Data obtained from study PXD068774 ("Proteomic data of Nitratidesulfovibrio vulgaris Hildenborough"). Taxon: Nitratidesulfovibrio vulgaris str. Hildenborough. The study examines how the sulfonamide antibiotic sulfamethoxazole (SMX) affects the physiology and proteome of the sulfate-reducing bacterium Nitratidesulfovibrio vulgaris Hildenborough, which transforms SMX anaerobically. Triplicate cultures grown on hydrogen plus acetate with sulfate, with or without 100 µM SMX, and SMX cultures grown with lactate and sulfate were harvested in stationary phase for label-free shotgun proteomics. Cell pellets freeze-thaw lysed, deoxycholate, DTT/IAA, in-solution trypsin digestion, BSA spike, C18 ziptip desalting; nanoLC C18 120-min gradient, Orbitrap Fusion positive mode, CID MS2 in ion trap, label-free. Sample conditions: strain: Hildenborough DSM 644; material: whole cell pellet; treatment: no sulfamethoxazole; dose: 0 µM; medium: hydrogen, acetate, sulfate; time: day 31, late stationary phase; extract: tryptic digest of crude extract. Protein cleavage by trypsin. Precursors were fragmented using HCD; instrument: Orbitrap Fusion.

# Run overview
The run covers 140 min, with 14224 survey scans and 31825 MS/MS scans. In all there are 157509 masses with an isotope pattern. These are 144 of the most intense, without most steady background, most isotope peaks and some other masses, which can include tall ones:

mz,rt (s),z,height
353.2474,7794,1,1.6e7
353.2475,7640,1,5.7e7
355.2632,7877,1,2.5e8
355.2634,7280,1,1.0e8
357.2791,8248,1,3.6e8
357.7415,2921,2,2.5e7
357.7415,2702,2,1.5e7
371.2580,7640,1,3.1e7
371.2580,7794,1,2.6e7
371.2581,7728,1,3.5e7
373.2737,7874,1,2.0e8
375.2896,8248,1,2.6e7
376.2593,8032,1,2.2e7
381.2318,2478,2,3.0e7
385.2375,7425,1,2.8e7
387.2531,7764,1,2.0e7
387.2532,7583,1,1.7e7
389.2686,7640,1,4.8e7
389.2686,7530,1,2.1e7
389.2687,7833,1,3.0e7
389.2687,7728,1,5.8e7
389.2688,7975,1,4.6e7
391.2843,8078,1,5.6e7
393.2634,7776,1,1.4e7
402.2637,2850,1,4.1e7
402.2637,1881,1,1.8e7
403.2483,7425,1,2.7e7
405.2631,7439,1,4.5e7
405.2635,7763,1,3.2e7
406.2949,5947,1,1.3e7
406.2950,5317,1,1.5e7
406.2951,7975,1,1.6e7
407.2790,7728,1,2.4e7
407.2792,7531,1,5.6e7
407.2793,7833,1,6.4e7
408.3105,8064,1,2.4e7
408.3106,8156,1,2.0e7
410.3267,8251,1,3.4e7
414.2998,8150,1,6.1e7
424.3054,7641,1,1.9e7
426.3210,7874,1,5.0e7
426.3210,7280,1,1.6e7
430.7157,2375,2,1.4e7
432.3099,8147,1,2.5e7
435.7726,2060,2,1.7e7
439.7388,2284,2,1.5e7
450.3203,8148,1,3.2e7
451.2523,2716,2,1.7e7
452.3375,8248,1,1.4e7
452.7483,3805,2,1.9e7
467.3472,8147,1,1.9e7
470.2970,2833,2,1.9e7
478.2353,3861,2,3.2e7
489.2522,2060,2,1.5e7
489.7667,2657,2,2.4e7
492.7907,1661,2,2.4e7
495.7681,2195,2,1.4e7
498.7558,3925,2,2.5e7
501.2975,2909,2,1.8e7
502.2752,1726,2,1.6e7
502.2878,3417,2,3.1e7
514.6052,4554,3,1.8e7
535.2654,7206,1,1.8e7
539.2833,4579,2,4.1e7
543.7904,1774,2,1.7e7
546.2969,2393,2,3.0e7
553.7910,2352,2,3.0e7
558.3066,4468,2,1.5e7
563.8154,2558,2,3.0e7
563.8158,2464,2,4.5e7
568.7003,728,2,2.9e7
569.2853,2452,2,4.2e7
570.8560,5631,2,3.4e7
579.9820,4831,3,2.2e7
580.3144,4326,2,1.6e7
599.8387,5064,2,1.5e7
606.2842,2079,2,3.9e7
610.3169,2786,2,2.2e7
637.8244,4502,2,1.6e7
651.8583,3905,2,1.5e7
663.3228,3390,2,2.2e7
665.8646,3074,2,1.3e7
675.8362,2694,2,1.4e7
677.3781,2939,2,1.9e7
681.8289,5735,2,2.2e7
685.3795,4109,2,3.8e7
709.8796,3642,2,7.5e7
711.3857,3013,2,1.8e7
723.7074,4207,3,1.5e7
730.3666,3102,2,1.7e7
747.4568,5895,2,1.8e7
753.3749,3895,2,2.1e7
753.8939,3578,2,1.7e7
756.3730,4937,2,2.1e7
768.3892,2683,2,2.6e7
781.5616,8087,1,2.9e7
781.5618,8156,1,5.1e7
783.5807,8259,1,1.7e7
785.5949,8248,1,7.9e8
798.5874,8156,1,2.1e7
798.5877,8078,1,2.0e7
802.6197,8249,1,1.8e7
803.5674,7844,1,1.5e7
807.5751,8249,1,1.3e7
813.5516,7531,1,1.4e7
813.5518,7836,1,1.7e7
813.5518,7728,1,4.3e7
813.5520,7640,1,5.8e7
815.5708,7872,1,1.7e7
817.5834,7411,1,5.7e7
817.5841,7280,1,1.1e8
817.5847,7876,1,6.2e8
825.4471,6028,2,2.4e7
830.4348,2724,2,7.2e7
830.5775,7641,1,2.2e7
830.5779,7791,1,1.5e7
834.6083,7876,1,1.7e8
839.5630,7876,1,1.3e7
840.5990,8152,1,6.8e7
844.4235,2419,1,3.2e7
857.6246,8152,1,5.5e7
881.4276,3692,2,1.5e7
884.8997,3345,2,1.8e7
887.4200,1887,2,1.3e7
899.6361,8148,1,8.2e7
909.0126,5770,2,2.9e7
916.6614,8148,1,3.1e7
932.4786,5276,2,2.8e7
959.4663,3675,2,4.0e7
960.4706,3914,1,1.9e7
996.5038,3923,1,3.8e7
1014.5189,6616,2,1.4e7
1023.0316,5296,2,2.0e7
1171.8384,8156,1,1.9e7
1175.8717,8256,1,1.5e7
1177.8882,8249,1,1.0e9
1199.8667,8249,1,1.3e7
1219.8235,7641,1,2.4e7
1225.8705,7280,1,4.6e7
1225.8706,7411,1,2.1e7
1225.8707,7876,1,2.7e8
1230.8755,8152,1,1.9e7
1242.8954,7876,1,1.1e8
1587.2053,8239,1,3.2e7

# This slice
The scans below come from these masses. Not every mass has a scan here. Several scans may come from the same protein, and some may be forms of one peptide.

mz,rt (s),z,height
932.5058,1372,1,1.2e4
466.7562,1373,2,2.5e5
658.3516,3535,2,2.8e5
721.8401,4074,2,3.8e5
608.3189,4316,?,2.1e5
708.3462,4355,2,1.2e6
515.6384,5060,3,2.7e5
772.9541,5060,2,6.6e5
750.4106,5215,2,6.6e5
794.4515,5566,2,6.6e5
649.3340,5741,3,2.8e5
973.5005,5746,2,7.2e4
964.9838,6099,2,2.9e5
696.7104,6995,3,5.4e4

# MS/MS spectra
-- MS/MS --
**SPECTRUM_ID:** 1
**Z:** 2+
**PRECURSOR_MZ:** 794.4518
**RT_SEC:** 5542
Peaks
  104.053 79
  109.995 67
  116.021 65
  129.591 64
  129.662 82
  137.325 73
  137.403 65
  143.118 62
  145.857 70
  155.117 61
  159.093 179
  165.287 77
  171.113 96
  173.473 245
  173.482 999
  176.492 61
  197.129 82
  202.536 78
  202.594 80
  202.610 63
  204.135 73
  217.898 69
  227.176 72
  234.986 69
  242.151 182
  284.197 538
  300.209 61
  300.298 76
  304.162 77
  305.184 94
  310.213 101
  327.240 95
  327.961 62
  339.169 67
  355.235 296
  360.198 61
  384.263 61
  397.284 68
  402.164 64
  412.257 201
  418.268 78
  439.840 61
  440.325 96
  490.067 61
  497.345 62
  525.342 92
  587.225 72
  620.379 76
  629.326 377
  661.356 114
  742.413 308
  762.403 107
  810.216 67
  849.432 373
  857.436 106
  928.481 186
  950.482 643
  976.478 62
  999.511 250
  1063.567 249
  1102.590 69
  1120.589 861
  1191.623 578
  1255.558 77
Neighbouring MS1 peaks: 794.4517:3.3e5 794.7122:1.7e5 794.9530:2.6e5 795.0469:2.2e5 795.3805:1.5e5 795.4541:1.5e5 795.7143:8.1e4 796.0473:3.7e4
Proposed sequence: GIILAGLTSTGADLTGK
Confidence in the match: 0.99
Protein: Methyl-accepting chemotaxis protein (DVU_1869, Q72AX1)
Annotation: 143.118 = a2, 171.113 = b2, 204.135 = y2, 227.176 = int(II), 242.151 = int(LAG), 284.197 = b3, 305.184 = y3, 355.235 = int(ILAG), 397.284 = b4, 418.268 = y4, 497.345 = a6, 525.342 = b6, 661.356 = y7, 762.403 = y8, 849.432 = y9, 950.482 = y10, 1063.567 = y11, 1120.589 = y12, 1191.623 = y13
Probably mixed in: AAMPLPGC[Carbamidomethyl]GDVWQAADIPVEER (3+), giving 304.162 = y2, 629.326 = y5, 742.413 = y6, 857.436 = y7, 928.481 = y8, 999.511 = y9, 1255.558 = b12

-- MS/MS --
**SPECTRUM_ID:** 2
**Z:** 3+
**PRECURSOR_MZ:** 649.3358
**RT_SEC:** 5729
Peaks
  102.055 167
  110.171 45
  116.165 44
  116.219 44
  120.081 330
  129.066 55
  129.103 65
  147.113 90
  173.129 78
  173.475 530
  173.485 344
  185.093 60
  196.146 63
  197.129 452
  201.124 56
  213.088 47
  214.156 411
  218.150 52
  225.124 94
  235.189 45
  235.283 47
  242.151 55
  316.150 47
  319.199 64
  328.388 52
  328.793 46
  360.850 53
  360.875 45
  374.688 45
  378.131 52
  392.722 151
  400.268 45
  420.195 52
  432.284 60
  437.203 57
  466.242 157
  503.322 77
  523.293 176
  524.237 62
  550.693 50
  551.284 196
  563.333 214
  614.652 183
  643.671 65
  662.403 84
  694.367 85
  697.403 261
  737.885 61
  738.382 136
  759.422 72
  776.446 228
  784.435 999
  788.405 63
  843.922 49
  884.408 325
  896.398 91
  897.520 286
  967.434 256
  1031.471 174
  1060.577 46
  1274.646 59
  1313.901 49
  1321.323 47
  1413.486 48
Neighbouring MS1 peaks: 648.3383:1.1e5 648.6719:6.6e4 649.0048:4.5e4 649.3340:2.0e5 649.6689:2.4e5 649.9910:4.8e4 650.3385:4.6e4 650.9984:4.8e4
Proposed sequence: QIETSLDDFISGHALTAK
Confidence in the match: 0.99
Protein: Methyl-accepting chemotaxis protein (DVU_1869, Q72AX1)
Annotation: 102.055 = imm E, 120.081 = imm F, 129.103 = y1-H2O, 147.113 = y1, 201.124 = y2-NH3, 214.156 = a2, 218.150 = y2, 225.124 = b2-NH3, 242.151 = b2, 316.150 = int(SLD), 319.199 = y3, 378.131 = int(DDF), 392.722 = y8^2+, 432.284 = y4, 503.322 = y5, 694.367 = y13^2+, 697.403 = y7, 737.885 = y14^2+, 784.435 = y8, 788.405 = y15^2+, 843.922 = y16-H2O^2+, 884.408 = b8-H2O, 897.520 = y9, 1031.471 = b9-H2O, 1274.646 = y12

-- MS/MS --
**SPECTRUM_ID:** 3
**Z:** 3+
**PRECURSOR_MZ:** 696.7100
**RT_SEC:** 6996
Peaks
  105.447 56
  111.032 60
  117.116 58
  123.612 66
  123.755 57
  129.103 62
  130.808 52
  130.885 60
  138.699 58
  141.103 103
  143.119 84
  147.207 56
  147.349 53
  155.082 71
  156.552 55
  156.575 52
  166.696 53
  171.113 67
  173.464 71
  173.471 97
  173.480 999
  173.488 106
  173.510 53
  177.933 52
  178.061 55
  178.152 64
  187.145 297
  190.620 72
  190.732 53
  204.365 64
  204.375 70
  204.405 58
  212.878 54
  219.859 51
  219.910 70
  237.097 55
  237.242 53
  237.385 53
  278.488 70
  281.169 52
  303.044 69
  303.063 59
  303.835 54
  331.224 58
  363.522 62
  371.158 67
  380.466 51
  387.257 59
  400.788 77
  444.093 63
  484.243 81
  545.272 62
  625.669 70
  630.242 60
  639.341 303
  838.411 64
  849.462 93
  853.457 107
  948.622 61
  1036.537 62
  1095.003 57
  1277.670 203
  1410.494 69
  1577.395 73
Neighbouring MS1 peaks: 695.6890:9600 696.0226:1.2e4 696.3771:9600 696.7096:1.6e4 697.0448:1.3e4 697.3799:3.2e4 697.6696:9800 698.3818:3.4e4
Proposed sequence: TLPASDILPSIMGGKDFIGR
Confidence in the match: 0.60
Protein: Methyl-accepting chemotaxis protein (DVU_1869, Q72AX1), if the peptide is right
Annotation: 187.145 = a2, 639.341 = y12^2+, 849.462 = y8, 853.457 = y16^2+, 1277.670 = y12

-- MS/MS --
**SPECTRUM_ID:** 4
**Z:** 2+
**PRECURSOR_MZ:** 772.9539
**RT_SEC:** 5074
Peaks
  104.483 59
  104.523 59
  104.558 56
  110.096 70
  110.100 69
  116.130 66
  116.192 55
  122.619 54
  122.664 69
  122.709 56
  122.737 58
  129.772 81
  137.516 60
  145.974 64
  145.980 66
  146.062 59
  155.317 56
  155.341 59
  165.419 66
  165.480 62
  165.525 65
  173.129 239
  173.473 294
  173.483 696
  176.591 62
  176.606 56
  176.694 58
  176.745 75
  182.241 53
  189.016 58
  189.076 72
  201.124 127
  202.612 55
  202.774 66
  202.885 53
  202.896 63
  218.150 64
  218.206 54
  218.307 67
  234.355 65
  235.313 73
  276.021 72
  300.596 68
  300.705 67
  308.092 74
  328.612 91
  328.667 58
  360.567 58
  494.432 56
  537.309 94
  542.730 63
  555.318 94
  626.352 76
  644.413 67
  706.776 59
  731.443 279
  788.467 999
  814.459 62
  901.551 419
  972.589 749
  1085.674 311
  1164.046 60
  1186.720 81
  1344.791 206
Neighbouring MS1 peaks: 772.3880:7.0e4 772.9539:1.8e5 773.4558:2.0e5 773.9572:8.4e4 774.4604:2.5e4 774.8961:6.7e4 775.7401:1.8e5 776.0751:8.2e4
Proposed sequence: TVASTLALGSASLVVR
Confidence in the match: 0.99
Protein: Methyl-accepting chemotaxis protein (DVU_1869, Q72AX1)
Annotation: 173.129 = a2, 201.124 = b2, 555.318 = b6-H2O, 626.352 = b7-H2O, 644.413 = y6, 731.443 = y7, 788.467 = y8, 901.551 = y9, 972.589 = y10, 1085.674 = y11, 1186.720 = y12, 1344.791 = y14

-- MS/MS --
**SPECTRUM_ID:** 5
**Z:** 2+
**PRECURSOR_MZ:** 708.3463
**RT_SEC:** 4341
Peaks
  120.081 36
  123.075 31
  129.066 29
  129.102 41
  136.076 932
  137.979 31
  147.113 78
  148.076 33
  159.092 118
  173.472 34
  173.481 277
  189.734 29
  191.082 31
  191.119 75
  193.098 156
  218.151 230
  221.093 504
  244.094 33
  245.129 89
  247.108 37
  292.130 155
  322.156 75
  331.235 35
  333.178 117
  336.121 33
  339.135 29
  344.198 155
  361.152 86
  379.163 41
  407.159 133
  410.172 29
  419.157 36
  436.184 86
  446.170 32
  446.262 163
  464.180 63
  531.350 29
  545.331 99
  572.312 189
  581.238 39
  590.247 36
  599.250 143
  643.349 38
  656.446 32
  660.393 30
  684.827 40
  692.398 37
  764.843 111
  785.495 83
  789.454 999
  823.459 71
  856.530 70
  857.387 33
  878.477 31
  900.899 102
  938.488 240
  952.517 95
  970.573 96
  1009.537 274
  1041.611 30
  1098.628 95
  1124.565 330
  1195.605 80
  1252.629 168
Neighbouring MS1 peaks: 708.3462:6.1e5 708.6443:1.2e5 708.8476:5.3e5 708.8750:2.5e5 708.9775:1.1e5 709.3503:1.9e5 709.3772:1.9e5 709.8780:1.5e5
Proposed sequence: YGADGYPFVLDAK
Confidence in the match: 0.99
Protein: Methyl-accepting chemotaxis protein (DVU_1869, Q72AX1)
Annotation: 120.081 = imm F, 129.066 = int(GA), 129.102 = y1-H2O, 136.076 = imm Y, 147.113 = y1, 193.098 = a2, 218.151 = y2, 221.093 = b2, 244.094 = int(GAD), 245.129 = int(PF), 292.130 = b3, 333.178 = y3, 336.121 = int(DGY), 344.198 = int(PFV), 379.163 = a4, 407.159 = b4, 436.184 = a5, 446.170 = b5-H2O, 446.262 = y4, 464.180 = b5, 545.331 = y5, 572.312 = int(PFVLD), 643.349 = int(PFVLDA), 692.398 = y6, 789.454 = y7, 952.517 = y8, 1009.537 = y9, 1124.565 = y10, 1195.605 = y11, 1252.629 = y12
Probably mixed in: SSGSGANAELALALR (2+), giving 656.446 = y6, 785.495 = y7, 856.530 = y8, 970.573 = y9, 1041.611 = y10, 1098.628 = y11

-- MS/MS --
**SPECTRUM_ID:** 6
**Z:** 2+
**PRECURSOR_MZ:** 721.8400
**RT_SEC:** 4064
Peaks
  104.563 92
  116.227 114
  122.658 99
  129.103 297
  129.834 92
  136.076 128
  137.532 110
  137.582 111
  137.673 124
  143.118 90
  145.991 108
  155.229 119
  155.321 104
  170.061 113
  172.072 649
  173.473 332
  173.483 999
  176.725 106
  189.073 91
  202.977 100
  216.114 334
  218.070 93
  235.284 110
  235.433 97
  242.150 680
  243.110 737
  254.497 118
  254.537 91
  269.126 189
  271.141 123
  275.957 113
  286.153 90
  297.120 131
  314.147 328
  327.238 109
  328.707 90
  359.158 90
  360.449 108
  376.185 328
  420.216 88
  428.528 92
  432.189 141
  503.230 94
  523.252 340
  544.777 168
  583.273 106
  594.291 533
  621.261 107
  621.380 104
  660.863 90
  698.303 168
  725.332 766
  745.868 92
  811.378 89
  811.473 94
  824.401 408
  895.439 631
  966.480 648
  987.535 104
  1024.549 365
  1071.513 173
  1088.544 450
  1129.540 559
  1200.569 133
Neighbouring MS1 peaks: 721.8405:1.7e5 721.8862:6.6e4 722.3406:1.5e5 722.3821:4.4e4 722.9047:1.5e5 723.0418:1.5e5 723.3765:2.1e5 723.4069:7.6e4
Proposed sequence: GNAAYAAVMAFNDK
Confidence in the match: 0.99
Protein: Methyl-accepting chemotaxis protein (DVU_1869, Q72AX1)
Annotation: 129.103 = y1-H2O, 136.076 = imm Y, 172.072 = b2, 242.150 = int(AAV), 243.110 = b3, 286.153 = a4, 297.120 = b4-NH3, 314.147 = b4, 359.158 = y3-NH3, 376.185 = y3, 523.252 = y4, 594.291 = y5, 725.332 = y6, 824.401 = y7, 895.439 = y8, 966.480 = y9, 1129.540 = y10, 1200.569 = y11

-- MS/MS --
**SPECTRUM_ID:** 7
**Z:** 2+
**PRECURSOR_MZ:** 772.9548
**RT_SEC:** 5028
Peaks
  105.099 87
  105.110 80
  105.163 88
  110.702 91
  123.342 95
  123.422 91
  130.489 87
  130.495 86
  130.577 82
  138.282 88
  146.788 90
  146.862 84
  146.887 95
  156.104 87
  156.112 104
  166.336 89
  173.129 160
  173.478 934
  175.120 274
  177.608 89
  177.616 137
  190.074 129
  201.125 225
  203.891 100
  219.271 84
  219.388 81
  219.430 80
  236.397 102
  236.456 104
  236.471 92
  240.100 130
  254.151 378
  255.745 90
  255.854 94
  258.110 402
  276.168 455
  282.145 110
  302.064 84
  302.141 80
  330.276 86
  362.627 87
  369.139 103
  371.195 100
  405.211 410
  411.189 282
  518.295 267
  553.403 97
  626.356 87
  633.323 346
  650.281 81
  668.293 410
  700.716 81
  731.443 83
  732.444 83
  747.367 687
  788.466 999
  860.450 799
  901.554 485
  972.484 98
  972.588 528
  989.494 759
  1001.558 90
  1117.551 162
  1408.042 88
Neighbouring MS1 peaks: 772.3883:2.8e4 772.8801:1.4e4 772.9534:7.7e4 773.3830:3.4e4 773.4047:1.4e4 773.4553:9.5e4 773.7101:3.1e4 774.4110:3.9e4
The same precursor as scan 4. Shared peaks include that scan's b2, y7, y8, y9 and y10.
Proposed sequence: TVASTLALGSASLVVR
Confidence in the match: 0.90
Protein: Methyl-accepting chemotaxis protein (DVU_1869, Q72AX1)
Annotation: 173.129 = a2, 175.120 = y1, 201.125 = b2, 254.151 = b3-H2O, 626.356 = b7-H2O, 731.443 = y7, 788.466 = y8, 901.554 = y9, 972.588 = y10
Probably mixed in: QGIEQELNDLETR (2+), giving 276.168 = y2, 405.211 = y3, 518.295 = y4, 633.323 = y5, 747.367 = y6, 860.450 = y7, 989.494 = y8, 1117.551 = y9

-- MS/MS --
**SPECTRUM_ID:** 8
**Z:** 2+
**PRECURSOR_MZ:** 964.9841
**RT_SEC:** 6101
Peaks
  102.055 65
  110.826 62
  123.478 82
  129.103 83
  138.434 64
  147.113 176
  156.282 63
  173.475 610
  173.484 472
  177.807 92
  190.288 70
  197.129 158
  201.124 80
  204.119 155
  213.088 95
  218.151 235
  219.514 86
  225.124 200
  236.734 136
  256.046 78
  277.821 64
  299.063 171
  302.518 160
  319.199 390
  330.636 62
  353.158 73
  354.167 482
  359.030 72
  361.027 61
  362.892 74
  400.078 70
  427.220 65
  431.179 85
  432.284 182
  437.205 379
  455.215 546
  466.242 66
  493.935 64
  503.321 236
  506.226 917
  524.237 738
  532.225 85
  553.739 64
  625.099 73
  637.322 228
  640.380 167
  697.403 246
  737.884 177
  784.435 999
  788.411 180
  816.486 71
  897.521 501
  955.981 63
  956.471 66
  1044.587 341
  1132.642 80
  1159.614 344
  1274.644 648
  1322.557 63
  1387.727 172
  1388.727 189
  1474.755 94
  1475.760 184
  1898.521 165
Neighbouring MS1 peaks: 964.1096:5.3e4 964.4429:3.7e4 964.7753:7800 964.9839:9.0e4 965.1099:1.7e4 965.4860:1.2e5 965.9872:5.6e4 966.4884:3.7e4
Against scan 2, this peptide measures about 17.03 Da lighter. Shared peaks include that scan's y4, y5, y7, y8, y9, y12, y14^2+ and y15^2+. Moved by the same mass: that scan's b2 to 225.124.
Proposed sequence: [Gln->pyro-Glu]-QIETSLDDFISGHALTAK
Confidence in the match: 0.99
Protein: Methyl-accepting chemotaxis protein (DVU_1869, Q72AX1)
Annotation: 102.055 = imm E, 129.103 = y1-H2O, 147.113 = y1, 197.129 = a2, 201.124 = y2-NH3, 218.151 = y2, 225.124 = b2, 319.199 = y3, 353.158 = int(SGHA), 354.167 = b3, 427.220 = a4, 431.179 = int(SLDD), 432.284 = y4, 437.205 = b4-H2O, 455.215 = b4, 503.321 = y5, 524.237 = b5-H2O, 637.322 = b6-H2O, 640.380 = y6, 697.403 = y7, 737.884 = y14^2+, 784.435 = y8, 788.411 = y15^2+, 897.521 = y9, 955.981 = precursor-H2O^2+, 956.471 = precursor-NH3^2+, 1044.587 = y10, 1159.614 = y11, 1274.644 = y12, 1387.727 = y13, 1388.727 = y13 isotope, 1474.755 = y14

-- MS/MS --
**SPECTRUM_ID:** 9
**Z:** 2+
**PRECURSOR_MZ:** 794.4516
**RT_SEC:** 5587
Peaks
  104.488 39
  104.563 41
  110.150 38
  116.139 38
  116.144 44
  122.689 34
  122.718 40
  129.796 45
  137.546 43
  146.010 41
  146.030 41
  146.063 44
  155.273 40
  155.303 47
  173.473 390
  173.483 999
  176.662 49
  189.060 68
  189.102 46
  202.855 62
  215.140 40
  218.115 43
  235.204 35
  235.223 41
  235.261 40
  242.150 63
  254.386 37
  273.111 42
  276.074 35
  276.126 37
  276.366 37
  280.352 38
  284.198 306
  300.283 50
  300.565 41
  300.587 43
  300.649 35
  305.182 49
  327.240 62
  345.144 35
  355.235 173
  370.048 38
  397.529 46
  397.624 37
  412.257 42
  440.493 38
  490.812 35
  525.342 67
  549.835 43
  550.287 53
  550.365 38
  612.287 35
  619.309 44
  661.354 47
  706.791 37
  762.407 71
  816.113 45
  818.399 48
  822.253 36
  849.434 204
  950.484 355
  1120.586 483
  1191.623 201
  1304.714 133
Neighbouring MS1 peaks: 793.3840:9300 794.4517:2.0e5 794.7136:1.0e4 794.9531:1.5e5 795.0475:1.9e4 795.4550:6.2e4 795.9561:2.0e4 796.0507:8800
The same precursor as scan 1. Recurring here: scan 1's b6, y3, y7, y8, y9, y10, y12 and y13.
Proposed sequence: GIILAGLTSTGADLTGK
Confidence in the match: 0.99
Protein: Methyl-accepting chemotaxis protein (DVU_1869, Q72AX1)
Annotation: 242.150 = int(LAG), 284.198 = b3, 305.182 = y3, 345.144 = int(TGAD), 355.235 = int(ILAG), 525.342 = b6, 661.354 = y7, 762.407 = y8, 849.434 = y9, 950.484 = y10, 1120.586 = y12, 1191.623 = y13, 1304.714 = y14

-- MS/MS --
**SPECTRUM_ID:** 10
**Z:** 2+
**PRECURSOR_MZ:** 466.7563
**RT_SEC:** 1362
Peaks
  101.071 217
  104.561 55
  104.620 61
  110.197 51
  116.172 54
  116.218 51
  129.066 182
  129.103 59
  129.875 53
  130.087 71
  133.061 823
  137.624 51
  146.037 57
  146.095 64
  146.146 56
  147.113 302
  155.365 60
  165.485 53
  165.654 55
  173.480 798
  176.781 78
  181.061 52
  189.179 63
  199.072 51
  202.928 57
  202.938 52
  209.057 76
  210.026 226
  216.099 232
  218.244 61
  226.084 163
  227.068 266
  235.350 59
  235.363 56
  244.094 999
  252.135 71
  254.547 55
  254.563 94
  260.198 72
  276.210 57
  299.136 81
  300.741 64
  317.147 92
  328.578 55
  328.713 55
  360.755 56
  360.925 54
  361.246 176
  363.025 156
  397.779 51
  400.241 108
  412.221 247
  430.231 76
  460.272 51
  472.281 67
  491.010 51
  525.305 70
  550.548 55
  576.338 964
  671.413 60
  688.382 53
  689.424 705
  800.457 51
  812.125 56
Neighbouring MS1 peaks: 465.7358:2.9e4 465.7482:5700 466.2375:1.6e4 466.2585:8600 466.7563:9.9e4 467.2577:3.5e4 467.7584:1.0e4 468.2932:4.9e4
Proposed sequence: DQISQTIK
Confidence in the match: 0.99
Protein: Methyl-accepting chemotaxis protein (DVU_1869, Q72AX1)
Annotation: 101.071 = imm Q, 129.103 = y1-H2O, 130.087 = y1-NH3, 147.113 = y1, 216.099 = a2, 226.084 = b2-H2O, 227.068 = b2-NH3, 244.094 = b2, 260.198 = y2, 299.136 = int(SQT-H2O), 317.147 = int(SQT), 361.246 = y3, 400.241 = y7-H2O^2+, 430.231 = int(ISQT), 472.281 = y4-NH3, 576.338 = y5, 671.413 = y6-H2O, 689.424 = y6, 800.457 = y7-NH3

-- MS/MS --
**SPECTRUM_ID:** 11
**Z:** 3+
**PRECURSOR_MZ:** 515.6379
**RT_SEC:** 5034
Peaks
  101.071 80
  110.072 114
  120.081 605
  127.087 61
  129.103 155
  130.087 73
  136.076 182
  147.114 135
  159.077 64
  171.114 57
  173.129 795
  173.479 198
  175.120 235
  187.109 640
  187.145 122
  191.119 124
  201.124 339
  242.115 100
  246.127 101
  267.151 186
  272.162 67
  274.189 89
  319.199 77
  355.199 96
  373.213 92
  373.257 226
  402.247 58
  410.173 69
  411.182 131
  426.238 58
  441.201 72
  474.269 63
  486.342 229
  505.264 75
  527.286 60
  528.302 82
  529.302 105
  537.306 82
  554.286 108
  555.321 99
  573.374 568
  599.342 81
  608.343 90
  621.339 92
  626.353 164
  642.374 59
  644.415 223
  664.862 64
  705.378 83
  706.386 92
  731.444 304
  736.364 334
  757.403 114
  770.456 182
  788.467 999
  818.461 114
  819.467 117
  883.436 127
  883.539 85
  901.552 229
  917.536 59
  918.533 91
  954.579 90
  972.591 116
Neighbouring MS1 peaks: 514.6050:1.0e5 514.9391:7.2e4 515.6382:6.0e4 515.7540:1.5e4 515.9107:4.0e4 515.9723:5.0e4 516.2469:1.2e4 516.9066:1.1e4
Same neutral mass as scan 4, at another charge. Shared peaks include that scan's b2, y6, y7, y8, y9 and y10.
Proposed sequence: TVASTLALGSASLVVR
Confidence in the match: 0.98
Protein: Methyl-accepting chemotaxis protein (DVU_1869, Q72AX1)
Annotation: 159.077 = int(AS), 171.114 = int(VA), 173.129 = a2, 175.120 = y1, 201.124 = b2, 272.162 = b3, 274.189 = y2, 373.257 = y3, 486.342 = y4, 555.321 = b6-H2O, 573.374 = y5, 626.353 = b7-H2O, 644.415 = y6, 731.444 = y7, 770.456 = y8-H2O, 788.467 = y8, 883.539 = y9-H2O, 901.552 = y9, 954.579 = y10-H2O, 972.591 = y10
Probably mixed in: DVC[Carbamidomethyl]IHVISLADTAK (3+), giving 147.114 = y1, 319.199 = y3, 505.264 = y5, 705.378 = y7, 818.461 = y8, 917.536 = y9

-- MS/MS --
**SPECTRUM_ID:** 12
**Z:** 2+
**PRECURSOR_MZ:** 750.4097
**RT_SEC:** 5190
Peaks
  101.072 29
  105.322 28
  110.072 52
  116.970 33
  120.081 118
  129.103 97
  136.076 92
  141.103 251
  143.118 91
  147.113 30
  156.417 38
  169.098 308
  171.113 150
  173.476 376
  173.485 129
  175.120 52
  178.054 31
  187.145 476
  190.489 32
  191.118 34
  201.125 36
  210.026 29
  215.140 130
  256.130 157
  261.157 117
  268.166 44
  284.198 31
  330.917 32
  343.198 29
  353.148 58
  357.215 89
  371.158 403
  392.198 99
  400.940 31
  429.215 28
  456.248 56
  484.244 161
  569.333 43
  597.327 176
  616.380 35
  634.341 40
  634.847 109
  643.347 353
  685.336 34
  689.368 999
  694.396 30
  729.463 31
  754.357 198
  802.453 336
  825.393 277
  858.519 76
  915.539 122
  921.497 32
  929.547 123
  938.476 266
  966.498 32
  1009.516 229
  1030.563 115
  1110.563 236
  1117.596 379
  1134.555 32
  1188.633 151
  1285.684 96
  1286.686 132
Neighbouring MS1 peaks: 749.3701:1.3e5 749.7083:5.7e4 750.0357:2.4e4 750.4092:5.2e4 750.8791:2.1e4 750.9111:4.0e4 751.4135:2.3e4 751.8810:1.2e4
Proposed sequence: TLPASDILPSIMGGK
Confidence in the match: 0.99
Protein: Methyl-accepting chemotaxis protein (DVU_1869, Q72AX1)
Annotation: 129.103 = y1-H2O, 141.103 = int(PA-CO), 147.113 = y1, 169.098 = int(PA), 187.145 = a2, 201.125 = int(SI), 215.140 = b2, 256.130 = int(PAS), 261.157 = y3, 284.198 = a3, 371.158 = int(PASD), 392.198 = y4, 484.244 = int(PASDI), 597.327 = int(PASDIL), 634.341 = y13-H2O^2+, 643.347 = y13^2+, 689.368 = y7, 802.453 = y8, 915.539 = y9, 1030.563 = y10, 1117.596 = y11, 1188.633 = y12, 1285.684 = y13, 1286.686 = y13 isotope

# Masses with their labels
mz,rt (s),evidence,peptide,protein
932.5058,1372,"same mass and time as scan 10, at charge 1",DQISQTIK,Methyl-accepting chemotaxis protein (Q72AX1)
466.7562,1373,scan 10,DQISQTIK,Methyl-accepting chemotaxis protein (Q72AX1)
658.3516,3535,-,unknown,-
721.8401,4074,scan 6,GNAAYAAVMAFNDK,Methyl-accepting chemotaxis protein (Q72AX1)
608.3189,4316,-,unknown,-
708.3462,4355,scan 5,YGADGYPFVLDAK,Methyl-accepting chemotaxis protein (Q72AX1)
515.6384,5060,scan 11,TVASTLALGSASLVVR,Methyl-accepting chemotaxis protein (Q72AX1)
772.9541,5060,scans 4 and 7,TVASTLALGSASLVVR,Methyl-accepting chemotaxis protein (Q72AX1)
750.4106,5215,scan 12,TLPASDILPSIMGGK,Methyl-accepting chemotaxis protein (Q72AX1)
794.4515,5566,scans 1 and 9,GIILAGLTSTGADLTGK,Methyl-accepting chemotaxis protein (Q72AX1)
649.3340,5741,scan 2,QIETSLDDFISGHALTAK,Methyl-accepting chemotaxis protein (Q72AX1)
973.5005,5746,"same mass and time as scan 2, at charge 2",QIETSLDDFISGHALTAK,Methyl-accepting chemotaxis protein (Q72AX1)
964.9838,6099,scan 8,[Gln->pyro-Glu]-QIETSLDDFISGHALTAK,Methyl-accepting chemotaxis protein (Q72AX1)
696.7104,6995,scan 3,TLPASDILPSIMGGKDFIGR (uncertain),"Methyl-accepting chemotaxis protein (Q72AX1), if the peptide is right"

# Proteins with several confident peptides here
- Scans 1, 2, 4, 5, 6, 7, 8, 9, 10, 11 and 12: 7 peptides of Methyl-accepting chemotaxis protein (DVU_1869, Q72AX1). These scans cover residues 51-68, 75-144 and 198-210 of its 771 residues. Scan 3 may belong here too.